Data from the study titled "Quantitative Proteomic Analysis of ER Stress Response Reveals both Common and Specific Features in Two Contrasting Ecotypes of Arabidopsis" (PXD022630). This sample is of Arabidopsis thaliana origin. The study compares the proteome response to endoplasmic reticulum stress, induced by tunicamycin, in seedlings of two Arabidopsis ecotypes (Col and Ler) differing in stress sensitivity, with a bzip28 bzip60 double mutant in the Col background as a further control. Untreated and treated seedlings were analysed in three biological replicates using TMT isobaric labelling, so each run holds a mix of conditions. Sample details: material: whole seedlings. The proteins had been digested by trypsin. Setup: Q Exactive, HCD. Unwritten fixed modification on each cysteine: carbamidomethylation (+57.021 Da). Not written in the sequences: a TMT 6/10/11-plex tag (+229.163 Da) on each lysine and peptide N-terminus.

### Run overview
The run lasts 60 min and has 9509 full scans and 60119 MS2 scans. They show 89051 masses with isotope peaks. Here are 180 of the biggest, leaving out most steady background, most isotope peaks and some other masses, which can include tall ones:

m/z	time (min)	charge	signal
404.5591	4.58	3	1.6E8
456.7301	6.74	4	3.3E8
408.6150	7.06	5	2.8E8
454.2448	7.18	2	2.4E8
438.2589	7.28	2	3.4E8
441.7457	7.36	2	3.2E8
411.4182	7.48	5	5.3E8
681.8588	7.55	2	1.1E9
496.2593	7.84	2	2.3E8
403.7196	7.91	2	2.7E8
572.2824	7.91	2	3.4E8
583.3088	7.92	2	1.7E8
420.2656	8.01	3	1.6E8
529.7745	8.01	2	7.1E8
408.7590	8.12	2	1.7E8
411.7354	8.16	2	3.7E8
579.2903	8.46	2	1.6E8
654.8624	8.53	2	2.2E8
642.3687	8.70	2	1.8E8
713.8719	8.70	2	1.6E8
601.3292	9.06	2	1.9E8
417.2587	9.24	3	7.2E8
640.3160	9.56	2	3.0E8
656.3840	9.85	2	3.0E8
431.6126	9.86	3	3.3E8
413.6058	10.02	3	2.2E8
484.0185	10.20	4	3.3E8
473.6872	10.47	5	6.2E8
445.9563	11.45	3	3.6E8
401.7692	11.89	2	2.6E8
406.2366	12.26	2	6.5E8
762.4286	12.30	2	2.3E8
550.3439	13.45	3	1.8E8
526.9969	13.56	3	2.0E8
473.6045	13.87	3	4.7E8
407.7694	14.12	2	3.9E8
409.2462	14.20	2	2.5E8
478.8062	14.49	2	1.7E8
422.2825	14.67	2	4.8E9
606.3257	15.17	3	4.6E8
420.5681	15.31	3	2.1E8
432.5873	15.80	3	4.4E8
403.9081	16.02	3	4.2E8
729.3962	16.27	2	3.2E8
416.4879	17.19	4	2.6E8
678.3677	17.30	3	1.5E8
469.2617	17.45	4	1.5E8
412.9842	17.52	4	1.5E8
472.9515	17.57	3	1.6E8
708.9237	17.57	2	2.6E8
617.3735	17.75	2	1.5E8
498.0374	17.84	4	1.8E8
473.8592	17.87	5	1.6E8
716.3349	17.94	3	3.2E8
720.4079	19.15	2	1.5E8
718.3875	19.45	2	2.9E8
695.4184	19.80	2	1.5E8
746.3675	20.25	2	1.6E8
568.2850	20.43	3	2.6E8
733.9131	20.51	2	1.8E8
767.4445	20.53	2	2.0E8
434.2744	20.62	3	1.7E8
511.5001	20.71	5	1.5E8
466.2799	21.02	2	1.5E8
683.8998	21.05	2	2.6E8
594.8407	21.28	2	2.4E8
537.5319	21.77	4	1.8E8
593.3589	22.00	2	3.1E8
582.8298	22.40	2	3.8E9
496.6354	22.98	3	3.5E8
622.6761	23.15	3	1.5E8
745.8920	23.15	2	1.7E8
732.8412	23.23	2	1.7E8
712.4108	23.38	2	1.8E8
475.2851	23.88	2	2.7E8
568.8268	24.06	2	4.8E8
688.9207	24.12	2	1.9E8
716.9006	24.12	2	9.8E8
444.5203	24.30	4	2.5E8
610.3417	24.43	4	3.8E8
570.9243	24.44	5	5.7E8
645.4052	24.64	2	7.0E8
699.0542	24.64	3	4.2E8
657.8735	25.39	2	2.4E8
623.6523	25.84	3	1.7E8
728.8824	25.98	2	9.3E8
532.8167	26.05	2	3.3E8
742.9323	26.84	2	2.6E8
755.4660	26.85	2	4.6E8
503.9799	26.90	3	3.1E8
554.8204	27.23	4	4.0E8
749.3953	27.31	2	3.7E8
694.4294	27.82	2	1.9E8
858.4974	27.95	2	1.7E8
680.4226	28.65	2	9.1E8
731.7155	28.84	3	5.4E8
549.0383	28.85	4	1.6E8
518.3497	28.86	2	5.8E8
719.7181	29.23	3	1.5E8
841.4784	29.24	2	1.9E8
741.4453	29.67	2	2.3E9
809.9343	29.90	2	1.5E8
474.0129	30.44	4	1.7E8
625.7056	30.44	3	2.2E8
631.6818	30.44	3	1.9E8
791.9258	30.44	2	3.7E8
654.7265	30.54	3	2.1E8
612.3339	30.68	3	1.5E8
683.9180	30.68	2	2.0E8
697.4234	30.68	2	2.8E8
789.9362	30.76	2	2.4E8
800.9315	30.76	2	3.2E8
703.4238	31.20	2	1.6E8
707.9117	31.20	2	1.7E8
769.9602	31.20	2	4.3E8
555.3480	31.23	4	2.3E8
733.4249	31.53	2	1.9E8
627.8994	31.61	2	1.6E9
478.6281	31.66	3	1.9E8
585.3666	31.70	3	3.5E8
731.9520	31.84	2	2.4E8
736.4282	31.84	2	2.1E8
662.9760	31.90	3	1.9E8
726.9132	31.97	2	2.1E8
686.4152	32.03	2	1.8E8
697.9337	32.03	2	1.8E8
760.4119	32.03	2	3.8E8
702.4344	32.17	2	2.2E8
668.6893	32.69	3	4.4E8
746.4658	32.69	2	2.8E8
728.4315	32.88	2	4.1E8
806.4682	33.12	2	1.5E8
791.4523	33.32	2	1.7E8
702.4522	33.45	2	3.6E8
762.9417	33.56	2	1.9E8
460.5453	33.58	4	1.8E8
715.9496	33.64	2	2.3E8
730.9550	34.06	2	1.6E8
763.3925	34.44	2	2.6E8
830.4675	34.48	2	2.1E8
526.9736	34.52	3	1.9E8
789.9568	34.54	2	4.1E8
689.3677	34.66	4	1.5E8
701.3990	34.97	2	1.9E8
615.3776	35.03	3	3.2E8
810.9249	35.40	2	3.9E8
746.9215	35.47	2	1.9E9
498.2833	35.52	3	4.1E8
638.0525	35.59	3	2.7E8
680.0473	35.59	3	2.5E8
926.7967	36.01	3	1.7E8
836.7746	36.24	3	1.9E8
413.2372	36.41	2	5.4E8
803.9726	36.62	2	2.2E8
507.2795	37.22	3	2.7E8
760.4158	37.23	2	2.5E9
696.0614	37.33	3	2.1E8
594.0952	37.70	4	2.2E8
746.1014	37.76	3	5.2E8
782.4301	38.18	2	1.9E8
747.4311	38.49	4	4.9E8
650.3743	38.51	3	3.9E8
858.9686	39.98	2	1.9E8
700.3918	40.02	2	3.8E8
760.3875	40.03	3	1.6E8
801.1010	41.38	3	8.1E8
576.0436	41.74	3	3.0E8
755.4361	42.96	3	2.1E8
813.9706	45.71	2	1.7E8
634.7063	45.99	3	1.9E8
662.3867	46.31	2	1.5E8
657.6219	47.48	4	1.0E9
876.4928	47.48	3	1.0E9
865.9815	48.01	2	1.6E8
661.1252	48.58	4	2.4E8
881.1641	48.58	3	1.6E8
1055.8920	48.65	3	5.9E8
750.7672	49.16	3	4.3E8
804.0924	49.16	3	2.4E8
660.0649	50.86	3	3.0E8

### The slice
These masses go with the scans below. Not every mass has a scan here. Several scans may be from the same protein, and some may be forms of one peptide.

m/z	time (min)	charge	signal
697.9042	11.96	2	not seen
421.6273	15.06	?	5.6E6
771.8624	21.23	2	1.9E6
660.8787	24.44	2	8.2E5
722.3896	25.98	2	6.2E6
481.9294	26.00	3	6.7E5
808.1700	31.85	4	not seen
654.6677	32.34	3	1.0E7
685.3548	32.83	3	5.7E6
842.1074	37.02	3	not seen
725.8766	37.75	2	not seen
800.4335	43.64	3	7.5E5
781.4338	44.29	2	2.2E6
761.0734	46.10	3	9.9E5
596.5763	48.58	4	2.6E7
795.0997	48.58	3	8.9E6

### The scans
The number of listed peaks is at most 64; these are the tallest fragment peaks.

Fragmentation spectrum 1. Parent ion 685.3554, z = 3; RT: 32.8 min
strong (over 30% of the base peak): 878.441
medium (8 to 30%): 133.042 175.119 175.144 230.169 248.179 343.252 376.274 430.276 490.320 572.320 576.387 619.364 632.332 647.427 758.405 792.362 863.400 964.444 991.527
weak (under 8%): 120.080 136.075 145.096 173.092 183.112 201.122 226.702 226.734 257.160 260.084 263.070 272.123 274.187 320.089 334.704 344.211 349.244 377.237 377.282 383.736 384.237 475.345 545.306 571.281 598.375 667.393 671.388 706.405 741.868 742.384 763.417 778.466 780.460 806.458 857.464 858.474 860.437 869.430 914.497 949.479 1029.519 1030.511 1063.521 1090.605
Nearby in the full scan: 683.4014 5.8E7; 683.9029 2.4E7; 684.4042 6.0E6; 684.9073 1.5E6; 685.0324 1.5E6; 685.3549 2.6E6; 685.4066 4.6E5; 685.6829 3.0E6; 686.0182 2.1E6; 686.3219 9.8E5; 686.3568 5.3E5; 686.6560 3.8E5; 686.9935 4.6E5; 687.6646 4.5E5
Interpretation: FLESGDIVTACSDGVVR - strong, 90%
From: Transducin family protein / WD-40 repeat family protein (AXX17_At3g20060, A0A178VD49)
Annotation: {"immonium F": 120.080, "immonium C(cam)": 133.042, "int TA-CO": 145.096, "int TA": 173.092, "y1": 175.119, "int VT-H2O": 183.112, "int VT": 201.122, "whole tag": 230.169, "y2-NH3": 257.160, "int SGD": 260.084, "int DGV": 272.123, "y2": 274.187, "a1": 349.244, "b1": 377.237, "y4": 430.276, "b2": 490.320, "y5": 545.306, "b3": 619.364, "y6": 632.332, "b4": 706.405, "b5": 763.417, "y7": 792.362, "b6-H2O": 860.437, "y8": 863.400, "b6": 878.441, "y9": 964.444, "b7": 991.527, "y10": 1063.521, "b8": 1090.605}
Likely also present: LPSACVGDM(ox)VMATVK [z=3] - y1 376.274, y2 475.345, y3 576.387, b4 598.375, y4 647.427, b5 758.405, y5 778.466, b6 857.464, b7 914.497, b8 1029.519

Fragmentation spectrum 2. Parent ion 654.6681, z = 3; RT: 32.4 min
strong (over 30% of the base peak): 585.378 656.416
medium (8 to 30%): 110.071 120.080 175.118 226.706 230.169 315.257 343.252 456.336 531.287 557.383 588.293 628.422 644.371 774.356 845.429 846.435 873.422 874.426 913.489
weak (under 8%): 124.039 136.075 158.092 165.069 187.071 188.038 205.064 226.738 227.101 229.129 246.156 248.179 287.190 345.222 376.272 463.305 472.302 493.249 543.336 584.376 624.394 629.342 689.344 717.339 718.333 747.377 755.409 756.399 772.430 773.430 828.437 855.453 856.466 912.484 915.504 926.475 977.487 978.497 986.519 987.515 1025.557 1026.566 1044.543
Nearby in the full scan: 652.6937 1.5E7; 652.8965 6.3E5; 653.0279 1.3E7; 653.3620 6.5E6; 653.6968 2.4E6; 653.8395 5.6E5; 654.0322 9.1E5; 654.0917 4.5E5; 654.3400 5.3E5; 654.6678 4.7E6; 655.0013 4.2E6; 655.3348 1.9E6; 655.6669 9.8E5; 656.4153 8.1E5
Interpretation: GWDEGVIGM(ox)QIGEVAR - very strong, 99%
From: Peptidyl-prolyl cis-trans isomerase FKBP12 (FKBP12, Q8LGG0)
Annotation: {"y1-NH3": 158.092, "y1": 175.118, "y2-NH3": 229.129, "whole tag": 230.169, "y2": 246.156, "b1": 287.190, "y3": 345.222, "y5": 531.287, "b3": 588.293, "y6": 644.371, "a4": 689.344, "b4": 717.339, "y7-NH3": 755.409, "y7": 772.430, "b5": 774.356, "a6": 845.429, "y8-CH4SO": 855.453, "b6": 873.422, "y9-CH4SO": 912.484, "b7": 986.519, "y10-CH4SO": 1025.557, "y10-CH4SO 13C": 1026.566}

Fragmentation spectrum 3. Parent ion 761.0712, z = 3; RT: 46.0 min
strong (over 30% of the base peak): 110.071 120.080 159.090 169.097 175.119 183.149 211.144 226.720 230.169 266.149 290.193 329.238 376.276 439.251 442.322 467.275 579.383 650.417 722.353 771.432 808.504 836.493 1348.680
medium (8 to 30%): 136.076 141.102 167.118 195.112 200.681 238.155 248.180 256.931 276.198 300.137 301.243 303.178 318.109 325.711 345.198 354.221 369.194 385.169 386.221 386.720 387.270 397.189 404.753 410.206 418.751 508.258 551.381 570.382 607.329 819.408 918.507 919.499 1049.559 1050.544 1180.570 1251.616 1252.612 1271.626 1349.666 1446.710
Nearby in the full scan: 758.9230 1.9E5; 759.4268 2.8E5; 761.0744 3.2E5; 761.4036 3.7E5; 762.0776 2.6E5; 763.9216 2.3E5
Interpretation: VLHAWPPAMMFPATDIVR - very strong, 99%
From: Transducin family protein / WD-40 repeat family protein (AXX17_At3g20060, A0A178VD49)
Annotation: {"immonium H": 110.071, "immonium F": 120.080, "int PA-CO": 141.102, "immonium W": 159.090, "int PP-CO": 167.118, "int PA": 169.097, "y1": 175.119, "int PP": 195.112, "whole tag": 230.169, "int PPA": 266.149, "b3²⁺": 290.193, "int PAM": 300.137, "a1": 301.243, "b4²⁺": 325.711, "b1": 329.238, "int PATD": 385.169, "y7²⁺": 386.221, "y3": 387.270, "int PPAM": 397.189, "b5²⁺": 418.751, "b2": 442.322, "b6²⁺": 467.275, "int LHAW": 508.258, "a3": 551.381, "b3": 579.383, "b4": 650.417, "y7": 771.432, "a5": 808.504, "b5": 836.493, "y8": 918.507, "y8 13C": 919.499, "y10": 1180.570, "y11": 1251.616, "y11 13C": 1252.612, "y12": 1348.680, "y12 13C": 1349.666}

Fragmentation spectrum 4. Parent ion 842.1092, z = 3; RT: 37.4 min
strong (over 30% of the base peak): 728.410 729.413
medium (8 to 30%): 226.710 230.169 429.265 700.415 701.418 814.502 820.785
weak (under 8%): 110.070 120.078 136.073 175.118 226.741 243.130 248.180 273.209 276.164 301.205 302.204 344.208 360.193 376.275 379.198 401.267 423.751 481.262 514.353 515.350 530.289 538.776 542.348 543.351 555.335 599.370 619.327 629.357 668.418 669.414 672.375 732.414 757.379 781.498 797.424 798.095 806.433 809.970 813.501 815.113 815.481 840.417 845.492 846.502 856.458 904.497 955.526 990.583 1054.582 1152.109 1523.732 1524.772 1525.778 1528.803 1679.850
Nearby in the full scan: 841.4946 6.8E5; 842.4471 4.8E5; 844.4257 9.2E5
Interpretation: M(ox)LELLPYLTEDDKENAR - strong, 90%
From: hypothetical protein (AT9943_LOCUS22746, A0A7G2FNY5)
Annotation: {"immonium Y": 136.073, "y1": 175.118, "whole tag": 230.169, "y3": 360.193, "y5²⁺": 423.751, "y6²⁺": 481.262, "y7²⁺": 538.776, "b3-CH4SO": 555.335, "b3": 619.327, "b4-CH4SO": 668.418, "b4-CH4SO 13C": 669.414, "b4": 732.414, "b5-CH4SO": 781.498, "prec-CH4SO³⁺": 820.785, "y12²⁺": 840.417, "b5": 845.492, "y5": 846.502, "y12": 1679.850}

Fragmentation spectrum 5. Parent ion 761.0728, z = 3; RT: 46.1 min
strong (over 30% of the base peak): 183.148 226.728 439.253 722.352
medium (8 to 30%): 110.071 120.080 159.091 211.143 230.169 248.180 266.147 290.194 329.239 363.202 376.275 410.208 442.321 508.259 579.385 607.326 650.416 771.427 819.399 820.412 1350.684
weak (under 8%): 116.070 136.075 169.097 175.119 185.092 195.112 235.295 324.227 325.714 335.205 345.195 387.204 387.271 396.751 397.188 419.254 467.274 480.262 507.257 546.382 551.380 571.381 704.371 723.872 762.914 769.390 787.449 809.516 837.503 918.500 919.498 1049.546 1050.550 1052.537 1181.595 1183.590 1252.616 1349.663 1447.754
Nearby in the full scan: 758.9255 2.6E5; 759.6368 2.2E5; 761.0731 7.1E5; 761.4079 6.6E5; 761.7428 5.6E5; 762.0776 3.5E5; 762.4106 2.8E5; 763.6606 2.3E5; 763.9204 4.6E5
Same precursor as scan 3 and at about the same time. The peaks in common include scan 3's b3²⁺, b4, b4²⁺, b6²⁺, y1, y3, y7 and y8.
Interpretation: VLHAWPPAMMFPATDIVR - very strong, 99%
From: Transducin family protein / WD-40 repeat family protein (AXX17_At3g20060, A0A178VD49)
Annotation: {"immonium H": 110.071, "immonium F": 120.080, "immonium W": 159.091, "y1": 175.119, "whole tag": 230.169, "int PPA": 266.147, "b3²⁺": 290.194, "b4²⁺": 325.714, "b1": 329.239, "y3": 387.271, "int PPAM": 397.188, "b2": 442.321, "b6²⁺": 467.274, "int LHAW": 508.259, "a3": 551.380, "b3": 579.385, "b4": 650.416, "y7": 771.427, "y8": 918.500, "y8 13C": 919.498, "y9": 1049.546, "y9 13C": 1050.550}

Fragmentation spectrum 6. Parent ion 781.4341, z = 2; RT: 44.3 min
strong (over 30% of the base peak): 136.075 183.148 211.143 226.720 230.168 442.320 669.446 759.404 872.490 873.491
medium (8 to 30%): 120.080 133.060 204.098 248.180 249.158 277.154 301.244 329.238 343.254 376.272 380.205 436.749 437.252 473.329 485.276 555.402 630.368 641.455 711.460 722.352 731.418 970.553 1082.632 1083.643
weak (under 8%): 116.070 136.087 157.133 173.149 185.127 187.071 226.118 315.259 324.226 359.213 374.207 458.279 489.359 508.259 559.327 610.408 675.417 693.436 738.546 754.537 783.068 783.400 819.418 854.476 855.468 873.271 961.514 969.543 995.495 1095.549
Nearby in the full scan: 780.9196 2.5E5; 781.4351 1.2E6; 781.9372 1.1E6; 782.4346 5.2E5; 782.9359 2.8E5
Interpretation: EVTAELPIYLAN - very strong, 99%
From: Threonine synthase 2, chloroplastic (TS2, Q9SSP5)
Annotation: {"y1": 133.060, "immonium Y": 136.075, "y2-NH3": 187.071, "y2": 204.098, "whole tag": 230.168, "int LPI": 324.226, "b1": 359.213, "int PIY": 374.207, "b2": 458.279, "b3": 559.327, "b4": 630.368, "a5": 731.418, "b5": 759.404, "b6-H2O": 854.476, "b6-H2O 13C": 855.468, "b6": 872.490, "b7": 969.543, "b8": 1082.632}

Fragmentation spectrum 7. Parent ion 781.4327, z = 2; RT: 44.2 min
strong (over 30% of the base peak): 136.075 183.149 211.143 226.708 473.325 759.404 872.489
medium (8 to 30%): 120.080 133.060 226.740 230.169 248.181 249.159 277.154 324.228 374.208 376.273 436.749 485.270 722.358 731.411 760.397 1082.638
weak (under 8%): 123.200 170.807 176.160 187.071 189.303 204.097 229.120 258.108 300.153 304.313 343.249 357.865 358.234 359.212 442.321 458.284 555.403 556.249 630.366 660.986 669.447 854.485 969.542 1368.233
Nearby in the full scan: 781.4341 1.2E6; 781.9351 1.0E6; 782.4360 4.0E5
The same precursor as scan 6 and at about the same time. Recurring here: scan 6's b1, b2, b4, b5, b6, b7, y1 and y2.
Interpretation: EVTAELPIYLAN - very strong, 99%
From: Threonine synthase 2, chloroplastic (TS2, Q9SSP5)
Annotation: {"y1": 133.060, "immonium Y": 136.075, "int LP-CO": 183.149, "y2-NH3": 187.071, "y2": 204.097, "int LP": 211.143, "whole tag": 230.169, "int IY-CO": 249.159, "int IY": 277.154, "y3-NH3": 300.153, "int LPI": 324.228, "b1": 359.212, "int PIY": 374.208, "b2": 458.284, "b4": 630.366, "a5": 731.411, "b5": 759.404, "b5 13C": 760.397, "b6-H2O": 854.485, "b6": 872.489, "b7": 969.542}

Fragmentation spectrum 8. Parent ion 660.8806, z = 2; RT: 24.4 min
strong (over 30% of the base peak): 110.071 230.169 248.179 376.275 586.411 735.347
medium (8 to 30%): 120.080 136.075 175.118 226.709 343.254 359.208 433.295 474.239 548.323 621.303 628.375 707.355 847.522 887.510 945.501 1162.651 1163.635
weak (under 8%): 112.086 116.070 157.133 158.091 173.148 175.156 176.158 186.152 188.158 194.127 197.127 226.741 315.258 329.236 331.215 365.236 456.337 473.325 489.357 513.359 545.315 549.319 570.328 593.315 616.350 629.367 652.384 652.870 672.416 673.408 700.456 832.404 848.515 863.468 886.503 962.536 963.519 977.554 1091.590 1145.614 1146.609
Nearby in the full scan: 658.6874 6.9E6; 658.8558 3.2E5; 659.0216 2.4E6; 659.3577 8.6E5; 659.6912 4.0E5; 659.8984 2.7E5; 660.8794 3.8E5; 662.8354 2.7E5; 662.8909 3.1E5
Interpretation: EDFNPLK - very strong, 99%
From: Threonine synthase 2, chloroplastic (TS2, Q9SSP5)
Annotation: {"immonium F": 120.080, "whole tag": 230.169, "a1": 331.215, "b1": 359.208, "y1": 376.275, "b2": 474.239, "y2": 489.357, "y3": 586.411, "a3": 593.315, "b3": 621.303, "y4": 700.456, "a4": 707.355, "b4": 735.347, "b5": 832.404, "y5": 847.522, "y5 13C": 848.515, "b6": 945.501, "y6": 962.536}

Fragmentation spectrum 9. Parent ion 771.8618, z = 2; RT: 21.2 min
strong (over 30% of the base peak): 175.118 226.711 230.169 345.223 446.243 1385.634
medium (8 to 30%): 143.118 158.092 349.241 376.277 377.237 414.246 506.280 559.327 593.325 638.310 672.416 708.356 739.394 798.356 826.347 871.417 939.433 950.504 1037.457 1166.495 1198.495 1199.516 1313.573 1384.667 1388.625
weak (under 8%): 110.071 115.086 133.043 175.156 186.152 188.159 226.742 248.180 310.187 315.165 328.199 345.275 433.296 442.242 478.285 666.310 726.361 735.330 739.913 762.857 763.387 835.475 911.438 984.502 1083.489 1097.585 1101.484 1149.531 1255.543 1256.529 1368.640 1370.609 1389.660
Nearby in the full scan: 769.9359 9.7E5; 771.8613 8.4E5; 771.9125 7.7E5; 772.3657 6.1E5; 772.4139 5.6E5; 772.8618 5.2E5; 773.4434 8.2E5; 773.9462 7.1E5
Interpretation: FECCLSGDGLR - very strong, 99%
From: Serine/threonine protein phosphatase 2A 55 kDa regulatory subunit B beta isoform (PP2AB2, Q39247)
Annotation: {"immonium C(cam)": 133.043, "y1-NH3": 158.092, "y1": 175.118, "whole tag": 230.169, "y3-NH3": 328.199, "y3": 345.223, "a1": 349.241, "b1": 377.237, "y4-H2O": 442.242, "a2": 478.285, "b2": 506.280, "a3": 638.310, "b3": 666.310, "prec-H2O²⁺": 762.857, "a4": 798.356, "b4": 826.347, "a5": 911.438, "b5": 939.433, "y9": 1037.457, "b7": 1083.489, "y10": 1166.495, "b8": 1198.495, "b8 13C": 1199.516, "b9": 1255.543, "b9 13C": 1256.529, "b10": 1368.640}

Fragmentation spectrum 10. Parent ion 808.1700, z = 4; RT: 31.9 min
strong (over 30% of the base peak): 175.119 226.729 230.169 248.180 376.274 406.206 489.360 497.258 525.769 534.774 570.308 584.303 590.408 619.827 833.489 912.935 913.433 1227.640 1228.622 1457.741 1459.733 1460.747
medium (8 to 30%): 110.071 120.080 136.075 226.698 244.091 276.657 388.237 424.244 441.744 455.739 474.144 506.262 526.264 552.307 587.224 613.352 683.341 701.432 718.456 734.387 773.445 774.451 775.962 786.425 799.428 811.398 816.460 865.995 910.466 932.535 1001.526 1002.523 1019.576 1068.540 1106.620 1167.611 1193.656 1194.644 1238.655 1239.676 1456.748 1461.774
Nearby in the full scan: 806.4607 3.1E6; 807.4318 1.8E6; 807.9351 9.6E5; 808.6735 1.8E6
Interpretation: GHQMQVTGVAIDNEDIVSSSVDQTLK - very strong, 99%
From: Transducin family protein / WD-40 repeat family protein (AXX17_At3g20060, A0A178VD49)
Annotation: {"immonium H": 110.071, "whole tag": 230.169, "int NE": 244.091, "b3²⁺": 276.657, "y1": 376.274, "b5²⁺": 406.206, "b2": 424.244, "b6²⁺": 455.739, "int DNED": 474.144, "y2": 489.360, "b7-H2O²⁺": 497.258, "b7²⁺": 506.262, "b8-H2O²⁺": 525.769, "b8-NH3²⁺": 526.264, "b8²⁺": 534.774, "b3": 552.307, "b9²⁺": 584.303, "y3": 590.408, "b10²⁺": 619.827, "b4": 683.341, "y4-NH3": 701.432, "y4": 718.456, "b5": 811.398, "y5-NH3": 816.460, "y5": 833.489, "b6": 910.466, "b15²⁺": 912.935, "b15²⁺ 13C": 913.433, "y7": 1019.576, "b8": 1068.540, "y8": 1106.620, "b9": 1167.611, "y9": 1193.656, "y9 13C": 1194.644, "b10": 1238.655, "b10 13C": 1239.676}

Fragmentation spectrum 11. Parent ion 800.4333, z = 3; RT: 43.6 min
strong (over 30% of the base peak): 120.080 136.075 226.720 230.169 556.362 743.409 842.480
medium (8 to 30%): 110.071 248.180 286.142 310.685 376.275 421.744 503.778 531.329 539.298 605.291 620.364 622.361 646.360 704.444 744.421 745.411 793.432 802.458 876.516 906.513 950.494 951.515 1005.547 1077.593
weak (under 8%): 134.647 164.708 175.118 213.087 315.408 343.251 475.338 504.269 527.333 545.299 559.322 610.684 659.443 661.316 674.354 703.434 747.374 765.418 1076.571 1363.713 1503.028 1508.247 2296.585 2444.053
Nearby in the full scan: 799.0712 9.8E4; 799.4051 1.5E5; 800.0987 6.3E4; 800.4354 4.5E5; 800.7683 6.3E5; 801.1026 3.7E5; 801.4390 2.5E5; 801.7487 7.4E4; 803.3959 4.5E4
Interpretation: TSLPDVYAIGDVATFPM(ox)K - strong, 90%
From: Monodehydroascorbate reductase 2 (MDAR2, Q93WJ8)
Annotation: {"immonium F": 120.080, "immonium Y": 136.075, "whole tag": 230.169, "int IGD": 286.142, "y3²⁺": 310.685, "y1": 376.275, "b3": 531.329, "y3-CH4SO": 556.362, "y3": 620.364, "y4-CH4SO": 703.434, "b5": 743.409, "b5 13C": 744.421, "b6": 842.480, "b7": 1005.547, "b8": 1076.571}

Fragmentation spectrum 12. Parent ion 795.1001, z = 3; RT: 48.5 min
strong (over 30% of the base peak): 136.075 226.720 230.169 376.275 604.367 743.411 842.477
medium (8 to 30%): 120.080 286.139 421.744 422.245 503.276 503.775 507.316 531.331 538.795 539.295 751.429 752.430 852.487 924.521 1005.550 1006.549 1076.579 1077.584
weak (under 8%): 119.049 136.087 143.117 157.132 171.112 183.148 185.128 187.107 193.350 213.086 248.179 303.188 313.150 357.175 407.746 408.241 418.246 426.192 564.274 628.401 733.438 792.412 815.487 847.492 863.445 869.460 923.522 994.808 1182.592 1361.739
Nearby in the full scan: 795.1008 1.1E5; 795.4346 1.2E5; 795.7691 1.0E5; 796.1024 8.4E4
Relative to scan 11, the neutral mass is about 16.00 Da lighter. Recurring here: scan 11's b3, b5, b6, b7, b8 and y1. Moved by the same mass: scan 11's y3 to 604.367.
Interpretation: TSLPDVYAIGDVATFPMK - very strong, 99%
From: Monodehydroascorbate reductase 2 (MDAR2, Q93WJ8)
Annotation: {"immonium F": 120.080, "immonium Y": 136.075, "int IG-CO": 143.117, "int AI-CO": 157.132, "int IG": 171.112, "int AI": 185.128, "int PD": 213.086, "whole tag": 230.169, "int IGD": 286.139, "int AIGD": 357.175, "y1": 376.275, "b2": 418.246, "y7-NH3²⁺": 503.276, "y2": 507.316, "b3": 531.331, "y3": 604.367, "b5": 743.411, "y4": 751.429, "b6": 842.477, "y5": 852.487, "y14-H2O²⁺": 869.460, "y6": 923.522, "b7": 1005.550, "b8": 1076.579}

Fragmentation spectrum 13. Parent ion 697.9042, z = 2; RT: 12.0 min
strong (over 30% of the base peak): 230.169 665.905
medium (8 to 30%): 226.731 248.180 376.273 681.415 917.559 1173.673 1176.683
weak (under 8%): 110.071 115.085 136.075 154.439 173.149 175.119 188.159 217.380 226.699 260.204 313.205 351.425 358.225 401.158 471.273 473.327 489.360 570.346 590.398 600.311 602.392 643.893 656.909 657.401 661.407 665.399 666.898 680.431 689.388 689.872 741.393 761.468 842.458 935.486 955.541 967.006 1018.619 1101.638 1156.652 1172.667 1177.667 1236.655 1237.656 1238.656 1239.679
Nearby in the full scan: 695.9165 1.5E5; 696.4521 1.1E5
Interpretation: M(ox)TGVGNTLK - strong, 90%
From: AT-rich interactive domain-containing protein 4 (ARID4, Q6NQ79)
Annotation: {"whole tag": 230.169, "y1": 376.273, "b3-CH4SO": 471.273, "y2": 489.360, "b4-CH4SO": 570.346, "y3": 590.398, "prec-CH4SO²⁺": 665.905, "prec-NH3²⁺": 689.388, "y5": 761.468, "b7-CH4SO": 842.458, "y7": 917.559, "b8-CH4SO": 955.541, "y8": 1018.619}

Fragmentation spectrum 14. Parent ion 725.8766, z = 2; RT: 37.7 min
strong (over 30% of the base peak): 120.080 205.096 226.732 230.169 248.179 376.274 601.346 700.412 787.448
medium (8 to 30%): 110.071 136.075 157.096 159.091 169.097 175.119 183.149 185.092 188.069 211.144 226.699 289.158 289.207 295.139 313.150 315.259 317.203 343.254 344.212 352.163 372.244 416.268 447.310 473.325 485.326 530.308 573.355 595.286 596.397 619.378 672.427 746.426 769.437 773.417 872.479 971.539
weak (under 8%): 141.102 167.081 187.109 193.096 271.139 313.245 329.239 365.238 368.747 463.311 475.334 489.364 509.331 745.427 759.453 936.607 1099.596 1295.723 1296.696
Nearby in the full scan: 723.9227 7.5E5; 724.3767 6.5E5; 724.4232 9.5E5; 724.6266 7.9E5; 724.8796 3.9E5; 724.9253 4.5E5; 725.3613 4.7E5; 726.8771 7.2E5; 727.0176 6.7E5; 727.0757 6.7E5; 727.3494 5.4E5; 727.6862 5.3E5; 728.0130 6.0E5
Interpretation: SVNAVSPSQFW - very strong, 99%
From: Ubiquitin carboxyl-terminal hydrolase 6 (UBP6, Q949Y0)
Annotation: {"immonium F": 120.080, "immonium W": 159.091, "y1": 205.096, "whole tag": 230.169, "a1": 289.207, "int PSQ-H2O": 295.139, "int PSQ": 313.150, "b1": 317.203, "y2": 352.163, "b2": 416.268, "b3": 530.308, "a4": 573.355, "b4": 601.346, "a5": 672.427, "b5": 700.412, "a6": 759.453, "b6-H2O": 769.437, "b6": 787.448, "b8": 971.539, "b9": 1099.596}

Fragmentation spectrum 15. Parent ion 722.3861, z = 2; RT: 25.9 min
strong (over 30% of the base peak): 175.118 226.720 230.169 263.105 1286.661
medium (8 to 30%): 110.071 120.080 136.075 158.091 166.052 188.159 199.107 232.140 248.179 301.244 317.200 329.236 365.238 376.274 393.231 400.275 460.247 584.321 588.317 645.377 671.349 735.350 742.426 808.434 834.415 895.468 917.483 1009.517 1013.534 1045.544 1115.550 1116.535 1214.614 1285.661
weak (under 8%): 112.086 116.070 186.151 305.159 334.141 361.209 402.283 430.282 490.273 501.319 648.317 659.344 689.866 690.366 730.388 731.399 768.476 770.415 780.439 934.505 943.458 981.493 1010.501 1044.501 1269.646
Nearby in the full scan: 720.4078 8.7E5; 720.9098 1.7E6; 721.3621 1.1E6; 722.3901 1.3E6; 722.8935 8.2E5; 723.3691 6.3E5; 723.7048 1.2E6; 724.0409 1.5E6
Interpretation: VATGSYSNLFR - strong, 90%
From: Serine/threonine protein phosphatase 2A 55 kDa regulatory subunit B beta isoform (PP2AB2, Q39247)
Annotation: {"immonium R-NH3": 112.086, "immonium F": 120.080, "immonium Y": 136.075, "y1-NH3": 158.091, "y1": 175.118, "whole tag": 230.169, "a1": 301.244, "y2-NH3": 305.159, "b1": 329.236, "b2": 400.275, "b3": 501.319, "b5": 645.377, "a6": 780.439, "b6": 808.434, "b7": 895.468, "y8": 943.458, "b8": 1009.517, "y9": 1044.501, "y10": 1115.550, "y10 13C": 1116.535, "b10": 1269.646}

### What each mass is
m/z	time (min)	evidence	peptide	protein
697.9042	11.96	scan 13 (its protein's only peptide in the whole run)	M(ox)TGVGNTLK	ARID4 (rests on one peptide)
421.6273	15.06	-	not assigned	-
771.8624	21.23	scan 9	FECCLSGDGLR	PP2AB2
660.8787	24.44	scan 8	EDFNPLK	TS2
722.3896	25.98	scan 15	VATGSYSNLFR	PP2AB2
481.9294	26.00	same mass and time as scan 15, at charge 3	VATGSYSNLFR	PP2AB2
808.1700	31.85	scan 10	GHQMQVTGVAIDNEDIVSSSVDQTLK	Transducin family protein / WD-40 repeat family protein (A0A178VD49)
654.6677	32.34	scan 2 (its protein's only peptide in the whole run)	GWDEGVIGM(ox)QIGEVAR	FKBP12 (rests on one peptide)
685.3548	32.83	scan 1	FLESGDIVTACSDGVVR	Transducin family protein / WD-40 repeat family protein (A0A178VD49)
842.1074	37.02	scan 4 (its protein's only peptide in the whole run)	M(ox)LELLPYLTEDDKENAR	hypothetical protein (A0A7G2FNY5) (rests on one peptide)
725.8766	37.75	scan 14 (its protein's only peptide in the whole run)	SVNAVSPSQFW	UBP6 (rests on one peptide)
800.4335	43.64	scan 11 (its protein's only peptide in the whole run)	TSLPDVYAIGDVATFPM(ox)K	MDAR2 (rests on one peptide)
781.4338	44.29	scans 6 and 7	EVTAELPIYLAN	TS2
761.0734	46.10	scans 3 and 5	VLHAWPPAMMFPATDIVR	Transducin family protein / WD-40 repeat family protein (A0A178VD49)
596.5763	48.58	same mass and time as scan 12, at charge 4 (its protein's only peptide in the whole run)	TSLPDVYAIGDVATFPMK	MDAR2 (rests on one peptide)
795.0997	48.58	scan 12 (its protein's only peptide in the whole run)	TSLPDVYAIGDVATFPMK	MDAR2 (rests on one peptide)

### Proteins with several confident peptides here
- Scans 1, 3, 5 and 10: 3 peptides of Transducin family protein / WD-40 repeat family protein (AXX17_At3g20060, A0A178VD49). These scans cover residues 111-136, 276-292 and 563-580 of its 760 residues.
- Scans 6, 7 and 8: 2 peptides of Threonine synthase 2, chloroplastic (TS2, Q9SSP5). These scans cover residues 281-292 and 374-380 of its 516 residues.
- Scans 9 and 15: 2 peptides of Serine/threonine protein phosphatase 2A 55 kDa regulatory subunit B beta isoform (PP2AB2, Q39247). These scans cover residues 391-412 of its 501 residues.